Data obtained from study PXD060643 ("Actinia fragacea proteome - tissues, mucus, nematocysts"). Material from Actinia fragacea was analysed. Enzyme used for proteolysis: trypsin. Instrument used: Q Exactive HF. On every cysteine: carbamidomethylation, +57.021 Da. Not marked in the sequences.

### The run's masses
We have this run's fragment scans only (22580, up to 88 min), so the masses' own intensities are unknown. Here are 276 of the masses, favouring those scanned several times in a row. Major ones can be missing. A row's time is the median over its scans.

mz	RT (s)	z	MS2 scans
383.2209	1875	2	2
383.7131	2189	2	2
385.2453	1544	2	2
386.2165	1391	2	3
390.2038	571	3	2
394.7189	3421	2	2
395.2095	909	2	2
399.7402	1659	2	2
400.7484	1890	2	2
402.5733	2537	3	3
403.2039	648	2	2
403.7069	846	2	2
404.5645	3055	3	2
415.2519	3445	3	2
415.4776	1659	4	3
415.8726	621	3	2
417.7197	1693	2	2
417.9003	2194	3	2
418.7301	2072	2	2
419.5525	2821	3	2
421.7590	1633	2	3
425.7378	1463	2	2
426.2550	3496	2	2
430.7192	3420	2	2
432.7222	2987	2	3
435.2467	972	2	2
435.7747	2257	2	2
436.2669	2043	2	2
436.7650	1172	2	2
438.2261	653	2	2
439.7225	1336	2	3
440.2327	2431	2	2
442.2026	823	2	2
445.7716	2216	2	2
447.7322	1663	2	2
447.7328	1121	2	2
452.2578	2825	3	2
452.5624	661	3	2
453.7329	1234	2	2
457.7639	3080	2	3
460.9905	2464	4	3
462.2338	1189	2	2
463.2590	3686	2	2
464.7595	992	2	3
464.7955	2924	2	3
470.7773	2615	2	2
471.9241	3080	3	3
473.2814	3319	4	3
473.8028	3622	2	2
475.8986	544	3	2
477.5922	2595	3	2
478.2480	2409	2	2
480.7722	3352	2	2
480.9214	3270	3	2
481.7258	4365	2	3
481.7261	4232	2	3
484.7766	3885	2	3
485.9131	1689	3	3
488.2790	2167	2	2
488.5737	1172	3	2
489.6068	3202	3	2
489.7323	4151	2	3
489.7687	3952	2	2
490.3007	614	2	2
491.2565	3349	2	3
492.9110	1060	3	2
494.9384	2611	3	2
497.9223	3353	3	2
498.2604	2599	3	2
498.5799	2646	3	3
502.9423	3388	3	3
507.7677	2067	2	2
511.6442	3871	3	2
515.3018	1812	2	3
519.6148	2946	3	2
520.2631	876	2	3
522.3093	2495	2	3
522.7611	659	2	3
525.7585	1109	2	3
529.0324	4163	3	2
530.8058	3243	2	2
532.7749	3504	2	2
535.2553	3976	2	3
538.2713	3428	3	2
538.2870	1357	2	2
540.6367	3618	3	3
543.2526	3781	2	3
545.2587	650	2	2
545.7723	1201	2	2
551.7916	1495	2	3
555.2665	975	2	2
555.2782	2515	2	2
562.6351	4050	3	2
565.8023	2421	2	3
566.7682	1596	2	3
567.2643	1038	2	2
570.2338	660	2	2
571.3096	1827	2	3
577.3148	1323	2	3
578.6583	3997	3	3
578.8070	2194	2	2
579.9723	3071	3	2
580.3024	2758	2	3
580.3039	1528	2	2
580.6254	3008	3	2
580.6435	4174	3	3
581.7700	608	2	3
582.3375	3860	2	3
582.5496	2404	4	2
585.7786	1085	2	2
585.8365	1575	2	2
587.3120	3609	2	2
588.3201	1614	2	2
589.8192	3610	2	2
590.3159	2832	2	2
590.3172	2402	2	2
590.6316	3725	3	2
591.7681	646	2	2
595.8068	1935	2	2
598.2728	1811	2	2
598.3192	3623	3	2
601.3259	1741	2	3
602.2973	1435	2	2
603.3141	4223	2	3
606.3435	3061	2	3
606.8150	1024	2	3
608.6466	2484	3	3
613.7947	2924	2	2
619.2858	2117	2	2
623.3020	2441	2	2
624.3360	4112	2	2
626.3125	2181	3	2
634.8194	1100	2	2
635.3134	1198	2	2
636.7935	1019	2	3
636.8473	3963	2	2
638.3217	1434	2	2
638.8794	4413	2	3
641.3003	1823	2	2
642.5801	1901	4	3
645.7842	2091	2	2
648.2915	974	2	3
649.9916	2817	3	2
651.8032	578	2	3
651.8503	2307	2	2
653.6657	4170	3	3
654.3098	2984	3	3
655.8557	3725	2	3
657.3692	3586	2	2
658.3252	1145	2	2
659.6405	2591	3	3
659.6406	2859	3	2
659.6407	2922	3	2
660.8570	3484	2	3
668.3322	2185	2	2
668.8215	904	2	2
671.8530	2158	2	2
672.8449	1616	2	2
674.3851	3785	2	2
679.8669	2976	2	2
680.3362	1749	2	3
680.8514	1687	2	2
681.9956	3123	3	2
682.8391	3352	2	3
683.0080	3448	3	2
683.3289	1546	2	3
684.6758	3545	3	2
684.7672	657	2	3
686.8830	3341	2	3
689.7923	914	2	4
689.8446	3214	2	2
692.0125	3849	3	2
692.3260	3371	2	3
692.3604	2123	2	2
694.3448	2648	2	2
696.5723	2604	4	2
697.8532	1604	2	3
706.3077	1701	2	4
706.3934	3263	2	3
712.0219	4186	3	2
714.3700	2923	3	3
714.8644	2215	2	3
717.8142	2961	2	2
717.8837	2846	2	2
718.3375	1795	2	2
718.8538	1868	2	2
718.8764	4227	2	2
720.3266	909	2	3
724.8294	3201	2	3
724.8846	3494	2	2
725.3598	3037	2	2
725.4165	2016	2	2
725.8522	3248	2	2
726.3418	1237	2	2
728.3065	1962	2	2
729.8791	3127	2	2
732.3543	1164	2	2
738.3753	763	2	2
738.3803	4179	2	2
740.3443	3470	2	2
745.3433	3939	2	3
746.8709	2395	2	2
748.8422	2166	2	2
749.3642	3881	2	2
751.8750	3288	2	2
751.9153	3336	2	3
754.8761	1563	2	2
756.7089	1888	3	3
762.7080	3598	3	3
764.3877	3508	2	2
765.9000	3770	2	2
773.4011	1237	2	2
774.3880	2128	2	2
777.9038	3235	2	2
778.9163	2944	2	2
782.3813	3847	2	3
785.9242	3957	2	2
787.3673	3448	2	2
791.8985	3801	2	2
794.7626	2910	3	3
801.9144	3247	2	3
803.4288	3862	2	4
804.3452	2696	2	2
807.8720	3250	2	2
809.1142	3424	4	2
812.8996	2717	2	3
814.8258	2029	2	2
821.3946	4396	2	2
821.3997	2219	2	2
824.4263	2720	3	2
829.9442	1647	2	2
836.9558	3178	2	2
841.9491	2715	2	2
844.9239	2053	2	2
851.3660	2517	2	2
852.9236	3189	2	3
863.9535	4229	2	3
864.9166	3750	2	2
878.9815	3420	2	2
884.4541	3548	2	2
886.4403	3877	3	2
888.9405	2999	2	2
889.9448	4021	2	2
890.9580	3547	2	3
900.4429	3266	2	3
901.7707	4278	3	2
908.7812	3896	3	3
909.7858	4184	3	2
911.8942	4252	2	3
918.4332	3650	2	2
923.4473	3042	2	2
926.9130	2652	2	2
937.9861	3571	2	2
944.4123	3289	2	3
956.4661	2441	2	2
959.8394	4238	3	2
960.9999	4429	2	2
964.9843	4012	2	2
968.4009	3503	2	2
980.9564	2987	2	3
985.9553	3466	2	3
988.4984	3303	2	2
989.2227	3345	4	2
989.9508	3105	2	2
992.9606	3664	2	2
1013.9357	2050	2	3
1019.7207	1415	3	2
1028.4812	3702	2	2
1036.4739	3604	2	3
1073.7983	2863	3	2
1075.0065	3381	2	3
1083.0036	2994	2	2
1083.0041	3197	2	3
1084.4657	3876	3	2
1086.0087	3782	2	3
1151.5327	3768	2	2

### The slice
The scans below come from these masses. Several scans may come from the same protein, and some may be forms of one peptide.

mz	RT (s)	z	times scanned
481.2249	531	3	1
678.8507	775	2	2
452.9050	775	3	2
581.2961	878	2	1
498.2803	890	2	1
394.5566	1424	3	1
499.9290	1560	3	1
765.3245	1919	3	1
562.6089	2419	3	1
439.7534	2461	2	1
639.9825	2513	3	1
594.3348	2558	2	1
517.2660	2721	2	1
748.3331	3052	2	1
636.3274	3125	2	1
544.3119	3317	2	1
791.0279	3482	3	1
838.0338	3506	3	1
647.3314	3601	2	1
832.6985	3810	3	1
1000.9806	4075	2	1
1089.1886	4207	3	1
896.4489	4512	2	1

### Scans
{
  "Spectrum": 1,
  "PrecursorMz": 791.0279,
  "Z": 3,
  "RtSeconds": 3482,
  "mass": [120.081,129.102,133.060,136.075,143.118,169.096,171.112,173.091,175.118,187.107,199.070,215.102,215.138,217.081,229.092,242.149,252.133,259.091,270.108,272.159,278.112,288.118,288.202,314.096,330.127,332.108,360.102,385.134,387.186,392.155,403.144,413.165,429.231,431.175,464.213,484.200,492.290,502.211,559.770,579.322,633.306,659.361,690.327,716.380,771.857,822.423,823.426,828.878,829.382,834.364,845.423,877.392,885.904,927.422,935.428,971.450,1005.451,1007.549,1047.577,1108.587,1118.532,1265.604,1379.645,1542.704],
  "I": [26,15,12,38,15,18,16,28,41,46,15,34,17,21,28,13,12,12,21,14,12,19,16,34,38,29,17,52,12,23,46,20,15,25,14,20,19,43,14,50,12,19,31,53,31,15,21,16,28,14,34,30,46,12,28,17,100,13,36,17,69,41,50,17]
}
Labelled peaks: y1 +R (175.12); y2 +I (288.20); y4 +GF (492.29); y5 +S (579.32); y6 +H (716.38); y7 +E (845.42); y8 +C (1005.45); y9 +L (1118.53); y9++ (559.77); y10 +F (1265.60); y10++ (633.31); y11 +N (1379.65); y11++ (690.33); y12 +Y (1542.70); y12++ (771.86); y13++ +N (828.88); y14++ +N (885.90); y15++ +V (935.43); b2 +VD (215.10); b3 +D (330.13); b4 +T (431.18); b5 +A (502.21); y14-NH3++ (877.39); b4-H2O (413.17); b5-H2O (484.20); a2 (187.11); AV-CO internal (143.12); AV internal (171.11); TA internal (173.09); DT-H2O internal (199.07); DT internal (217.08); NN internal (229.09); DTA-H2O internal (270.11); TAV internal (272.16); NY internal (278.11); DTA internal (288.12); DDT-H2O internal (314.10); DDT internal (332.11); DTAV internal (387.19); NNY internal (392.16); DDTA internal (403.14); imm. F (120.08); imm. Y (136.08); y13++ 13C (829.38)
Hits:
1) VDDTAVNNYNFLCEHSGFIR | very strong, 99%
Protein: Vitelline membrane outer layer protein 1 homolog (LOC116292777, A0A6P8HLZ2, Actinia tenebrosa)

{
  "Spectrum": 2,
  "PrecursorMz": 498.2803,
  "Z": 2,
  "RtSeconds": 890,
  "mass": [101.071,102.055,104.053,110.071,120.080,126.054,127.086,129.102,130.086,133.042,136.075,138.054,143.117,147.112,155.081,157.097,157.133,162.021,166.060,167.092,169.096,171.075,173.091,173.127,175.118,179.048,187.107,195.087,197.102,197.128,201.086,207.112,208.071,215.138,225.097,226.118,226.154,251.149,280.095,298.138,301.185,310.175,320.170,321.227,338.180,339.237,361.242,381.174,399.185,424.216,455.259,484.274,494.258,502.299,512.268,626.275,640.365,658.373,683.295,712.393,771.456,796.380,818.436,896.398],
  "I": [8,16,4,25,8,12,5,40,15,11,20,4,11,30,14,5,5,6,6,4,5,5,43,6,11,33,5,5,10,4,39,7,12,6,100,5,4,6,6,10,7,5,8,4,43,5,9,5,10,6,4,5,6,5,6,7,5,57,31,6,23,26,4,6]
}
Labelled peaks: y1 +K (147.11); y3 +TL (361.24); y6 +PAE (658.37); y7 +L (771.46); b2 +SH (225.10); b3 +L (338.18); y1-H2O (129.10); y1-NH3 (130.09); y6-H2O (640.37); b3-H2O (320.17); a2 (197.10); PAE internal (298.14); PAET internal (399.19); PAETL internal (512.27); imm. E (102.06); imm. H (110.07)
Hits:
1) SHLPAETLK | strong, 95%
Protein: Succinate dehydrogenase [ubiquinone] flavoprotein subunit, mitochondrial (LOC116293155, A0A6P8HUS3, Actinia tenebrosa)

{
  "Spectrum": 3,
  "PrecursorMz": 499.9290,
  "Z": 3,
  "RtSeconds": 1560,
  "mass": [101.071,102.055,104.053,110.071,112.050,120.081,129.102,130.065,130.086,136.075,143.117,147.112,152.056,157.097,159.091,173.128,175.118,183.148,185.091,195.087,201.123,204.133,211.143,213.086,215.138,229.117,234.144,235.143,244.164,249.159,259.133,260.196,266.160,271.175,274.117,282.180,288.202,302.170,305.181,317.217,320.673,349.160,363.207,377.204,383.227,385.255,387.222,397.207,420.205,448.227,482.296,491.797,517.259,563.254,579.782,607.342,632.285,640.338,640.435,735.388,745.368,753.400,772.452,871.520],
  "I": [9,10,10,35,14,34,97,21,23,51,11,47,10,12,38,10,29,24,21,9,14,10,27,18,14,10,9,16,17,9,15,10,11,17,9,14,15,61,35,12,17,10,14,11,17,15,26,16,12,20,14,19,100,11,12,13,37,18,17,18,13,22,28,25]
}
Labelled peaks: y1 +K (147.11); y2 +G (204.13); y3 +T (305.18); y4 +D (420.21); y5 +P (517.26); y5++ (259.13); y6 +D (632.29); y7 +I (745.37); b2 +KH (266.16); b6 (753.40); b6++ (377.20); y1-H2O (129.10); y1-NH3 (130.09); b6-H2O (735.39); TLS internal (302.17); imm. H (110.07); imm. W (159.09)
Hits:
1) KHTLSWIDPDTGK | very strong, 99%
Protein: Succinate dehydrogenase [ubiquinone] flavoprotein subunit, mitochondrial (LOC116293155, A0A6P8HUS3, Actinia tenebrosa)

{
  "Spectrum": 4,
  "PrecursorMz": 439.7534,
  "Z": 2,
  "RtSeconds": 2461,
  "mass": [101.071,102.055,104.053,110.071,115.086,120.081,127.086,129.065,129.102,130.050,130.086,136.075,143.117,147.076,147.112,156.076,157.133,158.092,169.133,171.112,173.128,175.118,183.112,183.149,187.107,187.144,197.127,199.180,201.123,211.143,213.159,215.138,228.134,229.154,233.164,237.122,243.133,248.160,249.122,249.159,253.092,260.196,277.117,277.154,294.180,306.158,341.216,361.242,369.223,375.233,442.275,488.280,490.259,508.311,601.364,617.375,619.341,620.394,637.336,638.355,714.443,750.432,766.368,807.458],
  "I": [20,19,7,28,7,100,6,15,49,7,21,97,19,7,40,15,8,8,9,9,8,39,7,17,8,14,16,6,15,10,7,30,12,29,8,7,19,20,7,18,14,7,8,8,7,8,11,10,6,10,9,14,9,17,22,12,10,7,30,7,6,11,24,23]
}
Labelled peaks: y1 +K (147.11); y2 +T (248.16); y3 +L (361.24); y4 +F (508.31); y6 +IE (750.43); y7 +G (807.46); b2 +AG (129.07); y1-H2O (129.10); y1-NH3 (130.09); y5-H2O (619.34); a2 (101.07); imm. E (102.06); imm. F (120.08)
Hits:
1) AGIEFLTK | very strong, 99%
Protein: Probable glutamine--tRNA ligase (LOC116306845, A0A6P8J047, Actinia tenebrosa)

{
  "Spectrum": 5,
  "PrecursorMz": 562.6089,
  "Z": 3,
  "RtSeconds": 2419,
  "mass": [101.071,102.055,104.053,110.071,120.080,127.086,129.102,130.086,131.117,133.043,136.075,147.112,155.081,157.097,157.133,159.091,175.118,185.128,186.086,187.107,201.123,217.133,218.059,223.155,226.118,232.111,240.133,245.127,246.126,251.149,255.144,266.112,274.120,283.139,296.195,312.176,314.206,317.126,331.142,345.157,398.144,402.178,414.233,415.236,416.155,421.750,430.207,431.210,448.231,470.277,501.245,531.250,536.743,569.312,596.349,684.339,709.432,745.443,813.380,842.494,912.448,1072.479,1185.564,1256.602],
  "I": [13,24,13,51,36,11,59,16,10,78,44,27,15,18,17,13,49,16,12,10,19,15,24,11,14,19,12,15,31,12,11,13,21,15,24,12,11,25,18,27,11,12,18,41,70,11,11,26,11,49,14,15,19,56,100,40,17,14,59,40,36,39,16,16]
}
Labelled peaks: y1 +R (175.12); y2 +H (312.18); y5 +GSL (569.31); y6 +D (684.34); y7 +E (813.38); y8 +V (912.45); y9 +C (1072.48); y9++ (536.74); y10 +L (1185.56); y11 +A (1256.60); b2 +VG (157.10); b3 +C (317.13); b4 +I (430.21); b5 +A (501.25); a2 (129.10); GCI internal (331.14); CIA internal (345.16); GCIA internal (402.18); imm. E (102.06); imm. H (110.07); imm. C(cam) (133.04)
Hits:
1) VGCIALCVEDGSLHR | very strong, 99%
Protein: Succinate dehydrogenase [ubiquinone] flavoprotein subunit, mitochondrial (LOC116293155, A0A6P8HUS3, Actinia tenebrosa)

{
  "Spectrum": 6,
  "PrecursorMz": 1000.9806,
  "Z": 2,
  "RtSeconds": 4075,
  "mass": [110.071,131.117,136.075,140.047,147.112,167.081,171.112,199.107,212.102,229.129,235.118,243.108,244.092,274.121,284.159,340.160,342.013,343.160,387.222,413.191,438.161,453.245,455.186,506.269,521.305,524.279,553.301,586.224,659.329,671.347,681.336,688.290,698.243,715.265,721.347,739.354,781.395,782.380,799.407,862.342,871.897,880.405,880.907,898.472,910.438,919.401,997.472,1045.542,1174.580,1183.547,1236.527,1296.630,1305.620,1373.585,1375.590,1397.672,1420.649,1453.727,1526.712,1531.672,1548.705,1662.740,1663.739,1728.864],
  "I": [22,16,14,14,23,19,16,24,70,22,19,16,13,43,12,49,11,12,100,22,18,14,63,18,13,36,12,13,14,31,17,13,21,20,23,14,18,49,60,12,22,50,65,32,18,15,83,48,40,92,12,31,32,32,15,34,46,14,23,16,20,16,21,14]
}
Labelled peaks: y4 (387.22); y5 +H (524.28); y6 +F (671.35); y7 +Q (799.41); y8 +V (898.47); y9 +F (1045.54); y10 +E (1174.58); y11 +M (1305.62); y12 +D (1420.65); y13 +Q (1548.71); y14 +N (1662.74); y15++ +P (880.41); b5 (453.25); y2-H2O (171.11); y5-H2O (506.27); y7-H2O (781.40); y7-NH3 (782.38); y13-NH3 (1531.67); y15-NH3++ (871.90); PNQ internal (340.16); QFH internal (413.19); PNQD internal (455.19); PNQDM internal (586.22); PNQDME internal (715.27); imm. H (110.07); y15++ 13C (880.91); y14 13C (1663.74)
Hits:
1) AGLPNQDMEFVQFHPTGI | very strong, 99%
Protein: Succinate dehydrogenase [ubiquinone] flavoprotein subunit, mitochondrial (LOC116293155, A0A6P8HUS3, Actinia tenebrosa)

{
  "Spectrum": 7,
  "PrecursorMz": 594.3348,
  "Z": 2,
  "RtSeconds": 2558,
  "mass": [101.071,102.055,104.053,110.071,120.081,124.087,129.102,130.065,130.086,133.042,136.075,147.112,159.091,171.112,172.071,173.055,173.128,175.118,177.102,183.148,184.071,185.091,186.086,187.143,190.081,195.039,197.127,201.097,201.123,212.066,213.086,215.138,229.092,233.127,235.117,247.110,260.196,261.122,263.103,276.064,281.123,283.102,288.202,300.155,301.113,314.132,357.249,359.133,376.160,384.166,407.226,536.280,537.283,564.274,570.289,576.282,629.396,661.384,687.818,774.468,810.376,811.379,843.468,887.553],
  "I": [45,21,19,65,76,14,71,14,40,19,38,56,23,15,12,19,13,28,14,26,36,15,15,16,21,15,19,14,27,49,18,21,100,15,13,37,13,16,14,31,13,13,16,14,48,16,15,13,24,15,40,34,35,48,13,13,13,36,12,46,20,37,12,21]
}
Labelled peaks: y1 +K (147.11); y2 +I (260.20); y6 (661.38); y7 +L (774.47); y8 +I (887.55); b2 +DG (173.06); b3 +Q (301.11); y1-H2O (129.10); y1-NH3 (130.09); b3-H2O (283.10); imm. Q (101.07)
Hits:
1) DGQILSVQSIK | very strong, 99%
Protein: Phosphomannomutase (LOC116291174, A0A6P8HNG2, Actinia tenebrosa)

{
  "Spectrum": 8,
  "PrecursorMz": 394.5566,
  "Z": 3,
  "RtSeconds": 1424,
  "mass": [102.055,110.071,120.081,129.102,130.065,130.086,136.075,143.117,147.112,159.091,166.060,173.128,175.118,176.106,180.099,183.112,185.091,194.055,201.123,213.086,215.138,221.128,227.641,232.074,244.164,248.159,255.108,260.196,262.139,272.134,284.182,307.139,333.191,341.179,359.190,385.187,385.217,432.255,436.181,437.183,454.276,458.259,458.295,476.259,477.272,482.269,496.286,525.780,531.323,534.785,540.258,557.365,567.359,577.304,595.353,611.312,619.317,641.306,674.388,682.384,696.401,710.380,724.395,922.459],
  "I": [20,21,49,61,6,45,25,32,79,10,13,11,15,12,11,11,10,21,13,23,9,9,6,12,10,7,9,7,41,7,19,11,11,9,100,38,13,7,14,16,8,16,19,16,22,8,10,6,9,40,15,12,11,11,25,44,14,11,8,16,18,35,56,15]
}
Labelled peaks: y1 +K (147.11); y2 +D (262.14); y3 +P (359.19); y3++ (180.10); y4 +V (458.26); y8++ (477.27); y9++ +D (534.79); b3 +LDR (385.22); b4 +P (482.27); b5 +L (595.35); b6 +E (724.40); y1-H2O (129.10); y1-NH3 (130.09); y3-H2O (341.18); y9-H2O++ (525.78); a2 (201.12); a4 (454.28); a5 (567.36); a6 (696.40); RPLE internal (496.29); imm. E (102.06)
Hits:
1) LDRPLEVPDK | very strong, 99%
Protein: Serine/threonine-protein phosphatase (LOC116291460, A0A6P8HDJ8, Actinia tenebrosa)

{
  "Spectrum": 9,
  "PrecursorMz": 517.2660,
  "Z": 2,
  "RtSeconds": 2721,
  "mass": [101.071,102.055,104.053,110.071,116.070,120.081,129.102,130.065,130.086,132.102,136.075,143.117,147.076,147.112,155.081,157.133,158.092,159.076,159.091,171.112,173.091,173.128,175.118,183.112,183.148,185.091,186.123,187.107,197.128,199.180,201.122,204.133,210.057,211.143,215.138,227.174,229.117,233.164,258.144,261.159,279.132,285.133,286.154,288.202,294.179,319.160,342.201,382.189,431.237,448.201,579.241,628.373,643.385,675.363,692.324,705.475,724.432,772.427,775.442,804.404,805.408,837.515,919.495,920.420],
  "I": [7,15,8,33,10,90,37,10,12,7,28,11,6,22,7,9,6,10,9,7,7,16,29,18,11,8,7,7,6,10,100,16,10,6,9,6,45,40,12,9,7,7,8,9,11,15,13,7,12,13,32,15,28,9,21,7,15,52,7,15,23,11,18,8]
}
Labelled peaks: y1 +K (147.11); y2 +G (204.13); y3 +D (319.16); y4 +E (448.20); y5 +M (579.24); y6 +L (692.32); y7 +L (805.41); b2 +LD (229.12); b3 +L (342.20); y1-H2O (129.10); y1-NH3 (130.09); y2-H2O (186.12); y2-NH3 (187.11); a2 (201.12); imm. E (102.06); imm. M (104.05)
Hits:
1) LDLLMEDGK | very strong, 99%
Protein: Succinate dehydrogenase [ubiquinone] flavoprotein subunit, mitochondrial (LOC116293155, A0A6P8HUS3, Actinia tenebrosa)

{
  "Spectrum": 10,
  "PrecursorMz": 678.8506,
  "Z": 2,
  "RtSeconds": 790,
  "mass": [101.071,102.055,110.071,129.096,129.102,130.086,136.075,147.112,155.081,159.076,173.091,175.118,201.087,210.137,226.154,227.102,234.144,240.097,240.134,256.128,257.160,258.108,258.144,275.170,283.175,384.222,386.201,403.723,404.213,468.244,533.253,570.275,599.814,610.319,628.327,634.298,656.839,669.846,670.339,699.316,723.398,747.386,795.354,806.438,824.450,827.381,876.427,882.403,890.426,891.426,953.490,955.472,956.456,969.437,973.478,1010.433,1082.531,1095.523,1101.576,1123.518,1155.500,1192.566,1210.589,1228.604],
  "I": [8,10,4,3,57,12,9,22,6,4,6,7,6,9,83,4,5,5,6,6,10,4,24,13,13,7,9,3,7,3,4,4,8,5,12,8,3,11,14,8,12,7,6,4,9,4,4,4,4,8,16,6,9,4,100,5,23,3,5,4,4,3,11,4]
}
Labelled peaks: y1 +K (147.11); y2 +Q (275.17); y3 +E (404.21); y4 +E (533.25); y5 +T (634.30); y6 +L (747.39); y7 +E (876.43); y8 +P (973.48); y9 +K (1101.58); y10++ +P (599.81); y11++ +G (628.33); b2 +TG (159.08); b3 +P (256.13); b4 +K (384.22); b6 +PE (610.32); b7 +L (723.40); b8 +T (824.45); b9 +E (953.49); b10 +E (1082.53); b11 +Q (1210.59); y1-H2O (129.10); y1-NH3 (130.09); y2-H2O (257.16); y2-NH3 (258.14); y3-H2O (386.20); y8-H2O (955.47); y8-NH3 (956.46); b8-H2O (806.44); b8-H2O++ (403.72); b9-H2O++ (468.24); precursor-H2O++ (669.85); precursor-NH3++ (670.34); GP internal (155.08); PK internal (226.15); PE internal (227.10); EQ-H2O internal (240.10); EQ internal (258.11); GPK internal (283.18); PELTE internal (570.28); PELTEE internal (699.32); imm. Q (101.07); imm. E (102.06)
Hits:
1) TGPKPELTEEQK | very strong, 99%
Protein: Caltractin (LOC116291872, A0A6P8HEV8, Actinia tenebrosa)

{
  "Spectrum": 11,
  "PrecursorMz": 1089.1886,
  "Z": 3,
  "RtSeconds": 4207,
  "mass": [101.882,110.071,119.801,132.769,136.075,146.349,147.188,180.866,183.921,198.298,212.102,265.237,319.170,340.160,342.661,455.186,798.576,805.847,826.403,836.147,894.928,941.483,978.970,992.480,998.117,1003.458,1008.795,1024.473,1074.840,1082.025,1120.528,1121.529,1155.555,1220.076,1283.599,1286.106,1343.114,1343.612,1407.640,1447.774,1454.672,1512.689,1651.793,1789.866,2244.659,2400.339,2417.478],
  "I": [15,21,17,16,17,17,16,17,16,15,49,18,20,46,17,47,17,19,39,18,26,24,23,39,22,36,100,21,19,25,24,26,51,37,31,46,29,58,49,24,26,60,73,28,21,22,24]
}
Labelled peaks: y3 +GSR (319.17); y9 (992.48); y11 +GA (1120.53); y12 +Y (1283.60); y16 (1651.79); y16++ (826.40); y17++ +H (894.93); y20++ +VQF (1082.03); y21++ +F (1155.56); y22++ +E (1220.08); y24++ +DM (1343.11); y27++ +PNQ (1512.69); y27+++ (1008.80); PNQ internal (340.16); PNQD internal (455.19); imm. H (110.07); imm. Y (136.08); y11 13C (1121.53); y24++ 13C (1343.61)
Hits:
1) AGLPNQDMEFVQFHPTGIYGAGCLITEGSR | strong, 90%
Protein: Succinate dehydrogenase [ubiquinone] flavoprotein subunit, mitochondrial (LOC116293155, A0A6P8HUS3, Actinia tenebrosa)

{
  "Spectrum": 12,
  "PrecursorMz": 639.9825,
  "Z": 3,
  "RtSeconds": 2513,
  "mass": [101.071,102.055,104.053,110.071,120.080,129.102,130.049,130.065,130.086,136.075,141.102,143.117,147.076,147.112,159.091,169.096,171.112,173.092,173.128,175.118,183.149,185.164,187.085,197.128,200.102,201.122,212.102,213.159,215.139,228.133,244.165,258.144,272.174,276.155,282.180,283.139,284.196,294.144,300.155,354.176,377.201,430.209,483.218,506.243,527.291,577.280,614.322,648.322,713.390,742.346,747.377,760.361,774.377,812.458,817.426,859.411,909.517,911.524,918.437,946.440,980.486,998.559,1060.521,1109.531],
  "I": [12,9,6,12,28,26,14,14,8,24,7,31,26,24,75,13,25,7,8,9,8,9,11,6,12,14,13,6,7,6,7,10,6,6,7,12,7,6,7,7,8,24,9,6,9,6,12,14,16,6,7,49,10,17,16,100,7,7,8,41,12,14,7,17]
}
Labelled peaks: y1 +K (147.11); y2 +E (276.16); y3 +T (377.20); y4 +E (506.24); y5 +A (577.28); y6 +A (648.32); y8 +PN (859.41); y8++ (430.21); b7 (760.36); b8 +W (946.44); y1-H2O (129.10); y1-NH3 (130.09); y2-H2O (258.14); b7-H2O (742.35); PNA internal (283.14); PNAA internal (354.18); PNAAE internal (483.22); imm. E (102.06); imm. W (159.09)
Hits:
1) KCVDSGLWIPNAAETEK | very strong, 99%
Protein: Hsp90 chaperone protein kinase-targeting subunit (LOC116294142, A0A6P8HY62, Actinia tenebrosa)

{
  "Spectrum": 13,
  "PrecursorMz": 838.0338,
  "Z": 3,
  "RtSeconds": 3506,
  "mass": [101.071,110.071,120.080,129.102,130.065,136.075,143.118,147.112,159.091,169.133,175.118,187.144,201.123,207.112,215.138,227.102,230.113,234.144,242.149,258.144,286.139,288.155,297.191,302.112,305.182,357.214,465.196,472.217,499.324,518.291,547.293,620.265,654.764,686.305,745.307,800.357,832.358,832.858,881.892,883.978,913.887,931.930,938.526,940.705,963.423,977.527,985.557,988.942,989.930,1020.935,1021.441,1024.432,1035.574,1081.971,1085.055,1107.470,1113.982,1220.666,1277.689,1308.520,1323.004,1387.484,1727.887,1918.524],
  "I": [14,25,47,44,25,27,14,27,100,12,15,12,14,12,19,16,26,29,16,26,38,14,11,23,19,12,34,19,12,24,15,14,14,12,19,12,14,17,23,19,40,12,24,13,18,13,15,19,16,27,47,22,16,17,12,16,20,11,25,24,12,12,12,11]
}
Labelled peaks: y1 +K (147.11); y2 +S (234.14); y3 +A (305.18); y10 (1024.43); y12 +HM[Oxidation] (1308.52); y12++ (654.76); y15++ +NQI (832.36); y16++ +Y (913.89); y18++ +DV (1020.94); y19++ +W (1113.98); b3 +DGL (286.14); b4 +W (472.22); b6 +DV (686.31); b8 +YN (963.42); y1-H2O (129.10); y3-NH3 (288.16); y11-CH4SO (1107.47); y15-CH4SO++ (800.36); y16-CH4SO++ (881.89); y18-CH4SO++ (988.94); y19-CH4SO++ (1081.97); a3 (258.14); imm. Q (101.07); imm. H (110.07); imm. Y (136.08); imm. W (159.09); y15++ 13C (832.86); y18++ 13C (1021.44)
Hits:
1) DGLWDVYNQIHM[Oxidation]GSCAENTASK | strong, 90%
Protein: acetyl-CoA C-acetyltransferase (LOC116304251, A0A6P8IS66, Actinia tenebrosa)

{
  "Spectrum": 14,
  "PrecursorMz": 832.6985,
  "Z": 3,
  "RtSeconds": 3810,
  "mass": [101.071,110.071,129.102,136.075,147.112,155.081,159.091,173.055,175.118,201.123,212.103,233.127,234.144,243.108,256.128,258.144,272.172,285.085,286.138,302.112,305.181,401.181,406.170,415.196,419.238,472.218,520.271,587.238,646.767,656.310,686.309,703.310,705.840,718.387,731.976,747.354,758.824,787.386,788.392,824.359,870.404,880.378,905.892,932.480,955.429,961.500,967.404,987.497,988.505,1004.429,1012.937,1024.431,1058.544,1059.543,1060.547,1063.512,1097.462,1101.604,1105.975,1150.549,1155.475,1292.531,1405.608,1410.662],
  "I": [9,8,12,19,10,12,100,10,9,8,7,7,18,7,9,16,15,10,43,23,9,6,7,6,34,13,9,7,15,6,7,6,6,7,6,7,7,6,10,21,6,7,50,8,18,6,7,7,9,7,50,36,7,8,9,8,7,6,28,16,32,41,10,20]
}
Compared with scan 13, the neutral mass is about 16.01 Da lighter. The peaks in common include that scan's b3, b4, b6, y1, y2, y3 and y10. Shifted by that mass, divided by the ion's charge: that scan's y12 to 1292.53, y12++ to 646.77, y15++ to 824.36, y16++ to 905.89, y18++ to 1012.94.
Labelled peaks: y1 +K (147.11); y2 +S (234.14); y3 +A (305.18); y5 +NT (520.27); y8 +CAE (880.38); y9 +S (967.40); y10 +G (1024.43); y11 +M (1155.48); y12 +H (1292.53); y12++ (646.77); y13 +I (1405.61); y13++ (703.31); y15++ +NQ (824.36); y16++ +Y (905.89); y17++ +V (955.43); y18++ +D (1012.94); y19++ +W (1105.98); b2 +DG (173.06); b3 +L (286.14); b4 +W (472.22); b5 +D (587.24); b6 +V (686.31); y1-H2O (129.10); y14-NH3++ (758.82); y18-NH3++ (1004.43); y19-NH3++ (1097.46); a3 (258.14); NQ internal (243.11); WD internal (302.11); WDV internal (401.18); YNQ internal (406.17); LWD internal (415.20); imm. Q (101.07); imm. H (110.07); imm. Y (136.08); imm. W (159.09)
Hits:
1) DGLWDVYNQIHMGSCAENTASK | very strong, 99%
Protein: acetyl-CoA C-acetyltransferase (LOC116304251, A0A6P8IS66, Actinia tenebrosa)

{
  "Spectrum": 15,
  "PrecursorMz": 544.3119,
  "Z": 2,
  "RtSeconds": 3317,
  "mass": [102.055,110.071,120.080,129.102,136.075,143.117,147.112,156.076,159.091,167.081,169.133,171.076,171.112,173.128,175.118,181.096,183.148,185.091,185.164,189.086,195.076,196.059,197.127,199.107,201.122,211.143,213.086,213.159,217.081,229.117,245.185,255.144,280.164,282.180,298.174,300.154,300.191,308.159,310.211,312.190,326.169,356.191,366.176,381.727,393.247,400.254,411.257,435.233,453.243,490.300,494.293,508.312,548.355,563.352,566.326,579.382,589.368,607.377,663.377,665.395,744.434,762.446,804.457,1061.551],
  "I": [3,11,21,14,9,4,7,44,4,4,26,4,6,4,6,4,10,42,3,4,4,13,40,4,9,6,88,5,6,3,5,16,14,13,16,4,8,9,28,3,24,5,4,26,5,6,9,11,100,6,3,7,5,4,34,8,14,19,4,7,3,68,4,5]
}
Labelled peaks: y1 +H (156.08); y2 +V (255.14); y3 +T (356.19); y4 +P (453.24); y5 +L (566.33); y6 +V (665.40); y7 +P (762.45); y7++ (381.73); b2 +DP (213.09); b3 +I (326.17); y4-H2O (435.23); y7-H2O (744.43); b2-H2O (195.08); b3-H2O (308.16); a2 (185.09); a3 (298.17); PV-CO internal (169.13); PT-CO internal (171.11); TV-CO internal (173.13); PT-H2O internal (181.10); PI-CO internal (183.15); VL-CO internal (185.16); PV internal (197.13); PT internal (199.11); TV internal (201.12); PI internal (211.14); VL internal (213.16); IPV internal (310.21); LPT internal (312.19); VLPT internal (411.26); PVLPT internal (508.31); PVLPTV internal (607.38); imm. H (110.07)
Hits:
1) DPIPVLPTVH | very strong, 99%
Protein: Succinate dehydrogenase [ubiquinone] flavoprotein subunit, mitochondrial (LOC116293155, A0A6P8HUS3, Actinia tenebrosa)

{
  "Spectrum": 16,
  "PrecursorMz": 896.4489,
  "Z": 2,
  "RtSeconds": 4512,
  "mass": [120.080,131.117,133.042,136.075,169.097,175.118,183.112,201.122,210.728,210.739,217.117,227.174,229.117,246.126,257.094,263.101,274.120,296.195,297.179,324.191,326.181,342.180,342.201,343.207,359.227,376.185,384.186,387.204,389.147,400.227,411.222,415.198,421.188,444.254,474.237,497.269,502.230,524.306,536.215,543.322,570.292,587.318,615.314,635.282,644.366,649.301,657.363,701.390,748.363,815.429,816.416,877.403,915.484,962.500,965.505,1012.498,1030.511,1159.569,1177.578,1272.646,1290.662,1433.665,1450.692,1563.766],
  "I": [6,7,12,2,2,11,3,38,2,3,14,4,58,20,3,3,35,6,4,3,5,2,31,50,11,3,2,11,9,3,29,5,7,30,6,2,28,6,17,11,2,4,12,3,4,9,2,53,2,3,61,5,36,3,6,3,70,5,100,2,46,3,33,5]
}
Labelled peaks: y1 +R (175.12); y3 +PA (343.21); y4 +T (444.25); y5 +V (543.32); y6 +T (644.37); y7 +G (701.39); y8 +D (816.42); y9 +V (915.48); y10 +D (1030.51); y11 +F (1177.58); y12 +L (1290.66); y13 +C (1450.69); y14 +L (1563.77); b2 +DI (229.12); b3 +L (342.20); b4 +C (502.23); b5 +L (615.31); b7 +FD (877.40); y3-NH3 (326.18); y10-H2O (1012.50); y11-H2O (1159.57); y12-H2O (1272.65); y13-NH3 (1433.67); b3-H2O (324.19); a2 (201.12); a4 (474.24); a5 (587.32); PA internal (169.10); IL internal (227.17); LC-CO internal (246.13); FD internal (263.10); LC internal (274.12); LFD internal (376.19); ILC internal (387.20); CLF internal (421.19); CLFD internal (536.22); imm. F (120.08); imm. C(cam) (133.04)
Hits:
1) DILCLFDVDGTVTPAR | very strong, 99%
Protein: Phosphomannomutase (LOC116291174, A0A6P8HNG2, Actinia tenebrosa)

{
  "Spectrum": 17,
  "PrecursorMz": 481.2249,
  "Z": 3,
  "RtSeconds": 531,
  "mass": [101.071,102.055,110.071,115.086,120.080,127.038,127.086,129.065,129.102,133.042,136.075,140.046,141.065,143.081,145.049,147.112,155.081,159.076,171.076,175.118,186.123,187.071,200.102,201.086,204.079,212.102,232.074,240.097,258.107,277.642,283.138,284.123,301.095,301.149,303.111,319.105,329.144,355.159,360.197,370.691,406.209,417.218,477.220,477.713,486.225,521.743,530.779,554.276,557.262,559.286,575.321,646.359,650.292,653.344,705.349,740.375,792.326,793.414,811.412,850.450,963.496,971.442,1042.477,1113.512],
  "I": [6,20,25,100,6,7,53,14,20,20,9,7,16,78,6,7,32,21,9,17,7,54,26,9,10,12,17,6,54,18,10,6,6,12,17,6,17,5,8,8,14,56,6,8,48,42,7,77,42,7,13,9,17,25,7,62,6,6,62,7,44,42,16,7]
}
Labelled peaks: y1 +R (175.12); y3 +AN (360.20); y4 +G (417.22); y5 +H (554.28); y5++ (277.64); y6 +V (653.34); y7 +S (740.38); y7++ (370.69); y8 +A (811.41); y8++ (406.21); y9 +C (971.44); y9++ (486.23); y10 +A (1042.48); y10++ (521.74); y11 +A (1113.51); y11++ (557.26); y13++ +GE (650.29); b2 +AA (143.08); b3 +G (200.10); b4 +E (329.14); y9-H2O++ (477.22); y9-NH3++ (477.71); a2 (115.09); a4 (301.15); AG-CO internal (101.07); AG internal (129.07); AS-H2O internal (141.07); AS internal (159.08); GE internal (187.07); EA internal (201.09); AC-CO internal (204.08); AC internal (232.07); AGE-H2O internal (240.10); AGE internal (258.11); CAS-H2O internal (301.10); AAC internal (303.11); CAS internal (319.11); imm. E (102.06); imm. H (110.07); imm. C(cam) (133.04)
Hits:
1) AAGEAACASVHGANR | very strong, 99%
Protein: Succinate dehydrogenase [ubiquinone] flavoprotein subunit, mitochondrial (LOC116293155, A0A6P8HUS3, Actinia tenebrosa)

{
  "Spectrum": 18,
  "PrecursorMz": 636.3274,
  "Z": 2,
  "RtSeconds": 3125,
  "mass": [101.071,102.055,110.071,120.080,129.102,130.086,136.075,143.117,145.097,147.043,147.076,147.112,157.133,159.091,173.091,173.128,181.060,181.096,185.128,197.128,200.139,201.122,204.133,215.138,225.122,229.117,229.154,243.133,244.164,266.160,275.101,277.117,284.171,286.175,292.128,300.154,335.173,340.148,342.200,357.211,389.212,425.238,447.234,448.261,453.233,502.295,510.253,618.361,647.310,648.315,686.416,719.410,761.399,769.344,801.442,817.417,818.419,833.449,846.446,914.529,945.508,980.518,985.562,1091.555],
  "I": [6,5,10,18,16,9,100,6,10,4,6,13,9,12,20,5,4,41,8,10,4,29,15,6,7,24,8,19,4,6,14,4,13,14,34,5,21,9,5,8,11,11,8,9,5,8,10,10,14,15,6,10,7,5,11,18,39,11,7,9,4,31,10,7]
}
Labelled peaks: y1 +K (147.11); y2 +G (204.13); y3 +M (335.17); y4 +I (448.26); y6 +GL (618.36); y7 +T (719.41); y8 +N (833.45); y9 +F (980.52); b2 +YQ (292.13); y1-H2O (129.10); y1-NH3 (130.09); y10-NH3 (1091.56); b2-NH3 (275.10); imm. Q (101.07); imm. F (120.08); imm. Y (136.08)
Hits:
1) YQFNTGLIMGK | very strong, 99%
Protein: Probable glutamine--tRNA ligase (LOC116306845, A0A6P8J047, Actinia tenebrosa)
Probably mixed in: TAIAIDAIINQK, 2+, precursor 635.87. Ions: b2 (173.09); b3 (286.18); b4 (357.21); y3 (389.21); y4 (502.30); y6 (686.42); y7 (801.44); y8 (914.53); y9 (985.56)

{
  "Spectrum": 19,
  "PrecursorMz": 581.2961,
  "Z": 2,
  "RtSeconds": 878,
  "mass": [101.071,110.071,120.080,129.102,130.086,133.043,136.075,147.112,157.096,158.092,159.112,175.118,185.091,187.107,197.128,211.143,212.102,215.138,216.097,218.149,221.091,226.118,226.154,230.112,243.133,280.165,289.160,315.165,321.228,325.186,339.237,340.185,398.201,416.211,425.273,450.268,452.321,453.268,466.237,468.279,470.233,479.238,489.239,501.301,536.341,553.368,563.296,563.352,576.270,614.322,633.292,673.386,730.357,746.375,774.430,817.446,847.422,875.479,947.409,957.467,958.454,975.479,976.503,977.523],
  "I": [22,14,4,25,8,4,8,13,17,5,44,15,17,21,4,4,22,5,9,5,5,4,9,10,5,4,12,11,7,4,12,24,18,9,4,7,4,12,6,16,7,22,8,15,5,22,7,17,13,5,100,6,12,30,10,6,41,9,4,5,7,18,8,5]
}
Labelled peaks: y1 +R (175.12); y2 +N (289.16); y4 +AE (489.24); y5 +S (576.27); y6 +G (633.29); y7 +I (746.38); y8 +T (847.42); y9 +Q (975.48); b2 +SV (187.11); b3 +Q (315.17); b4 +T (416.21); y1-NH3 (158.09); y9-H2O (957.47); y9-NH3 (958.45); y9-H2O++ (479.24); b4-H2O (398.20); a2 (159.11); TI-H2O internal (197.13); QT-H2O internal (212.10); TI internal (215.14); GSA internal (216.10); QT internal (230.11); imm. Q (101.07)
Hits:
1) SVQTIGSAENR | very strong, 99%
Protein: Succinate dehydrogenase [ubiquinone] flavoprotein subunit, mitochondrial (LOC116293155, A0A6P8HUS3, Actinia tenebrosa)

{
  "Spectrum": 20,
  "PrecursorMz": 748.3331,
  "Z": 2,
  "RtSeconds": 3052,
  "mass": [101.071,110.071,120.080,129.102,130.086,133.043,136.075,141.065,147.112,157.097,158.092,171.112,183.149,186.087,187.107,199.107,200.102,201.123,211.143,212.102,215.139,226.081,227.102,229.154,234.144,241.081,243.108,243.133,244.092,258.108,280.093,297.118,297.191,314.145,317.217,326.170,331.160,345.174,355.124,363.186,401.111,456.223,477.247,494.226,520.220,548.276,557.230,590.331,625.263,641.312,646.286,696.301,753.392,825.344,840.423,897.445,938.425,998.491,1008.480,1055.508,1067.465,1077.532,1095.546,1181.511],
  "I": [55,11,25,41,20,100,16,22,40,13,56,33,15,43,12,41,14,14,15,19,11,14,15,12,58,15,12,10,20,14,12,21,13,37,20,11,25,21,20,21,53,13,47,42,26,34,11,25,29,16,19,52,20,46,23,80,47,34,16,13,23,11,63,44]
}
Labelled peaks: y1 +K (147.11); y3 +GL (317.22); y4 +C (477.25); y5 +I (590.33); y6 +Y (753.39); y7 +S (840.42); y8 +G (897.45); y9 +T (998.49); y10 +P (1095.55); y10++ (548.28); b2 +[Gln->pyro-Glu]-QE (241.08); b3 +C (401.11); y1-H2O (129.10); y1-NH3 (130.09); y10-H2O (1077.53); imm. Q (101.07); imm. C(cam) (133.04); imm. Y (136.08)
Hits:
1) [Gln->pyro-Glu]-QECPTGSYICGLK | very strong, 99%
Protein: a variant or close relative of Vitelline membrane outer layer protein 1 homolog (LOC116292777, A0A6P8HLZ2, Actinia tenebrosa)
Probably mixed in: NAQNELEAMMESK, 2+, precursor 747.83. Ions: b2 (186.09); y2 (234.14); b3 (314.15); y3 (363.19); y4 (494.23); b5 (557.23); y5 (625.26); y6 (696.30); y7 (825.34); y8 (938.43); y9 (1067.47); y10 (1181.51)

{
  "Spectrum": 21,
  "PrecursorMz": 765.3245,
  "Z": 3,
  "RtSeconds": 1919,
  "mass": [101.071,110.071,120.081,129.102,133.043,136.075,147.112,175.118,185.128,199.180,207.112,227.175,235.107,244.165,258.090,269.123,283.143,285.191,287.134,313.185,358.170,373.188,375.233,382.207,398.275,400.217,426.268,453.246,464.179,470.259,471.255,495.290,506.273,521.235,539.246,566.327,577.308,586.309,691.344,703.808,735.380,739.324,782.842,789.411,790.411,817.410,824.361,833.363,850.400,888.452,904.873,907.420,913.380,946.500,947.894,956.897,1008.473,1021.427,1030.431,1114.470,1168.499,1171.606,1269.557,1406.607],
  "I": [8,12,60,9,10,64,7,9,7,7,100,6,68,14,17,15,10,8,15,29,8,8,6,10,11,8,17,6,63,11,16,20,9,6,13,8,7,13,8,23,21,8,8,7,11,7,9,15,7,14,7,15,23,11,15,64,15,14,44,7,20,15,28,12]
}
Labelled peaks: y1 +R (175.12); y3 +IS (375.23); y4 +M (506.27); y5 +A (577.31); y7 +GT (735.38); y8 +D (850.40); y9 +G (907.42); y10 +T (1008.47); y11 +C (1168.50); y12 +T (1269.56); y13 +H (1406.61); y13++ (703.81); y14++ +A (739.32); y15++ +S (782.84); y16++ +T (833.36); y17++ +C (913.38); y18++ +S (956.90); y19++ +F (1030.43); b2 +AY (235.11); y16-H2O++ (824.36); y17-NH3++ (904.87); y18-H2O++ (947.89); y19-H2O++ (1021.43); a2 (207.11); imm. H (110.07); imm. F (120.08); imm. C(cam) (133.04); imm. Y (136.08)
Hits:
1) AYFSCTSAHTCTGDGTAMISR | very strong, 99%
Protein: Succinate dehydrogenase [ubiquinone] flavoprotein subunit, mitochondrial (LOC116293155, A0A6P8HUS3, Actinia tenebrosa)

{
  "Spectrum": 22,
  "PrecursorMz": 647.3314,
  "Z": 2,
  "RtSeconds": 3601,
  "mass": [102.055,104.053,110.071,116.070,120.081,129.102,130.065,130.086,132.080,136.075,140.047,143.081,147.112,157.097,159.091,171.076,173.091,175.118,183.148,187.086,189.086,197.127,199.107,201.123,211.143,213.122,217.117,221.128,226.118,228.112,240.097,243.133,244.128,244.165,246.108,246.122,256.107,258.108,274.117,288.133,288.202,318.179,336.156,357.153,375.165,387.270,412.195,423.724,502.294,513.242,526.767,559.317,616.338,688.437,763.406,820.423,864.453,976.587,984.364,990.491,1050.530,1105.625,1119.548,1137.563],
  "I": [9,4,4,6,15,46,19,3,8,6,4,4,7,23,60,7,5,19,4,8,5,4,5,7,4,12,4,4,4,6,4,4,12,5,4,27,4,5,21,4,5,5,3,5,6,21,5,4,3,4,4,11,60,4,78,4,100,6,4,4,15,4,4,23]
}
Labelled peaks: y1 +R (175.12); y2 +L (288.20); y3 +V (387.27); y4 +D (502.29); y5 +G (559.32); y6 +G (616.34); y7 +F (763.41); y8 +T (864.45); y9 +W (1050.53); y10 +S (1137.56); b2 +GV (157.10); b3 +S (244.13); b11 (1119.55); y8-H2O++ (423.72); b3-H2O (226.12); b4-H2O (412.20); b5-H2O (513.24); a2 (129.10); SW-CO internal (246.12); SW-H2O internal (256.11); SW internal (274.12); WT internal (288.13); SWT-H2O internal (357.15); SWT internal (375.17); imm. F (120.08); imm. W (159.09)
Hits:
1) GVSWTFGGDVLR | very strong, 99%
Protein: Serine/threonine-protein phosphatase (LOC116291460, A0A6P8HDJ8, Actinia tenebrosa)

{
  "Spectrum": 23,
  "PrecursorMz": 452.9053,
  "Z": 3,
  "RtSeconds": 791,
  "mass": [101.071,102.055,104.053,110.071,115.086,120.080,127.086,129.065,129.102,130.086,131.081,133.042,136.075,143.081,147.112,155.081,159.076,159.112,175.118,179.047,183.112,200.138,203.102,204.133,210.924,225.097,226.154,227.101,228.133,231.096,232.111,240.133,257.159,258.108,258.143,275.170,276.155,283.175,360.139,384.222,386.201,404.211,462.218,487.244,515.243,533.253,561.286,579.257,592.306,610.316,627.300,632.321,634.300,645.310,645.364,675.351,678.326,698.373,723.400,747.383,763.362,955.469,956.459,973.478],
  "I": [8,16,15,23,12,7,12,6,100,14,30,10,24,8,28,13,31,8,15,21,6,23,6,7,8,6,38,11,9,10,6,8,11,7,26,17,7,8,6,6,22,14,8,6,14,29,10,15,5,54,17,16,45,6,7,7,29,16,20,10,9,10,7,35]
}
Same neutral mass as scan 10, in a different charge state and at about the same time. Shared peaks include scan 10's b7, y1, y2, y3, y4, y5, y6 and y8.
Labelled peaks: y1 +K (147.11); y2 +Q (275.17); y3 +E (404.21); y4 +E (533.25); y5 +T (634.30); y6 +L (747.38); y8 +PE (973.48); y8++ (487.24); b2 +TG (159.08); b4 +PK (384.22); b6 +PE (610.32); b7 +L (723.40); y1-H2O (129.10); y1-NH3 (130.09); y2-H2O (257.16); y2-NH3 (258.14); y3-H2O (386.20); y4-H2O (515.24); y8-H2O (955.47); y8-NH3 (956.46); b6-H2O (592.31); a2 (131.08); a3 (228.13); GP-CO internal (127.09); GP internal (155.08); TE-CO internal (203.10); PK internal (226.15); PE internal (227.10); TE internal (231.10); EQ internal (258.11); GPK internal (283.18); TEE internal (360.14); imm. Q (101.07); imm. E (102.06)
Hits:
1) TGPKPELTEEQK | very strong, 99%
Protein: Caltractin (LOC116291872, A0A6P8HEV8, Actinia tenebrosa)

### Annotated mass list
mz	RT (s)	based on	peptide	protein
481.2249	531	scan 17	AAGEAACASVHGANR	Succinate dehydrogenase [ubiquinone] flavoprotein subunit, mitochondrial (A0A6P8HUS3)
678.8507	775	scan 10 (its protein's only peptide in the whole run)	TGPKPELTEEQK	Caltractin (A0A6P8HEV8) (rests on one peptide)
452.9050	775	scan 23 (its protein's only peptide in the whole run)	TGPKPELTEEQK	Caltractin (A0A6P8HEV8) (rests on one peptide)
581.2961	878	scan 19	SVQTIGSAENR	Succinate dehydrogenase [ubiquinone] flavoprotein subunit, mitochondrial (A0A6P8HUS3)
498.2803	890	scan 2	SHLPAETLK	Succinate dehydrogenase [ubiquinone] flavoprotein subunit, mitochondrial (A0A6P8HUS3)
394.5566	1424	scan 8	LDRPLEVPDK	Serine/threonine-protein phosphatase (A0A6P8HDJ8)
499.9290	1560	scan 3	KHTLSWIDPDTGK	Succinate dehydrogenase [ubiquinone] flavoprotein subunit, mitochondrial (A0A6P8HUS3)
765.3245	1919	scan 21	AYFSCTSAHTCTGDGTAMISR	Succinate dehydrogenase [ubiquinone] flavoprotein subunit, mitochondrial (A0A6P8HUS3)
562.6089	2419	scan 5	VGCIALCVEDGSLHR	Succinate dehydrogenase [ubiquinone] flavoprotein subunit, mitochondrial (A0A6P8HUS3)
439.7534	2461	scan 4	AGIEFLTK	Probable glutamine--tRNA ligase (A0A6P8J047)
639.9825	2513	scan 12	KCVDSGLWIPNAAETEK	Hsp90 chaperone protein kinase-targeting subunit (A0A6P8HY62)
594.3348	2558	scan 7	DGQILSVQSIK	Phosphomannomutase (A0A6P8HNG2)
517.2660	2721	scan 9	LDLLMEDGK	Succinate dehydrogenase [ubiquinone] flavoprotein subunit, mitochondrial (A0A6P8HUS3)
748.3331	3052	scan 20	[Gln->pyro-Glu]-QECPTGSYICGLK	a variant or close relative of Vitelline membrane outer layer protein 1 homolog (A0A6P8HLZ2)
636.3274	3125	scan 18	YQFNTGLIMGK	Probable glutamine--tRNA ligase (A0A6P8J047)
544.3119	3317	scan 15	DPIPVLPTVH	Succinate dehydrogenase [ubiquinone] flavoprotein subunit, mitochondrial (A0A6P8HUS3)
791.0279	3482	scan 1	VDDTAVNNYNFLCEHSGFIR	Vitelline membrane outer layer protein 1 homolog (A0A6P8HLZ2)
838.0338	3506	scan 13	DGLWDVYNQIHM[Oxidation]GSCAENTASK	acetyl-CoA C-acetyltransferase (A0A6P8IS66)
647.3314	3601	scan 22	GVSWTFGGDVLR	Serine/threonine-protein phosphatase (A0A6P8HDJ8)
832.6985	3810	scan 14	DGLWDVYNQIHMGSCAENTASK	acetyl-CoA C-acetyltransferase (A0A6P8IS66)
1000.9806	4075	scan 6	AGLPNQDMEFVQFHPTGI	Succinate dehydrogenase [ubiquinone] flavoprotein subunit, mitochondrial (A0A6P8HUS3)
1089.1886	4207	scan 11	AGLPNQDMEFVQFHPTGIYGAGCLITEGSR	Succinate dehydrogenase [ubiquinone] flavoprotein subunit, mitochondrial (A0A6P8HUS3)
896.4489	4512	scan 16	DILCLFDVDGTVTPAR	Phosphomannomutase (A0A6P8HNG2)

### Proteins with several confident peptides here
- Scans 1 and 20: 2 peptides of Vitelline membrane outer layer protein 1 homolog (LOC116292777, A0A6P8HLZ2, Actinia tenebrosa) or of its close relatives.
- Scans 2, 3, 5, 6, 9, 11, 15, 17, 19 and 21: 10 peptides of Succinate dehydrogenase [ubiquinone] flavoprotein subunit, mitochondrial (LOC116293155, A0A6P8HUS3, Actinia tenebrosa). These scans cover residues 222-230, 232-246, 262-312, 369-377, 398-407, 437-451, 575-585 and 624-636 of its 664 residues.
- Scans 4 and 18: 2 peptides of Probable glutamine--tRNA ligase (LOC116306845, A0A6P8J047, Actinia tenebrosa). These scans cover residues 118-125 and 172-182 of its 806 residues.
- Scans 7 and 16: 2 peptides of Phosphomannomutase (LOC116291174, A0A6P8HNG2, Actinia tenebrosa). These scans cover residues 8-23 and 81-91 of its 219 residues.
- Scans 8 and 22: 2 peptides of Serine/threonine-protein phosphatase (LOC116291460, A0A6P8HDJ8, Actinia tenebrosa). These scans cover residues 191-200 and 224-235 of its 330 residues.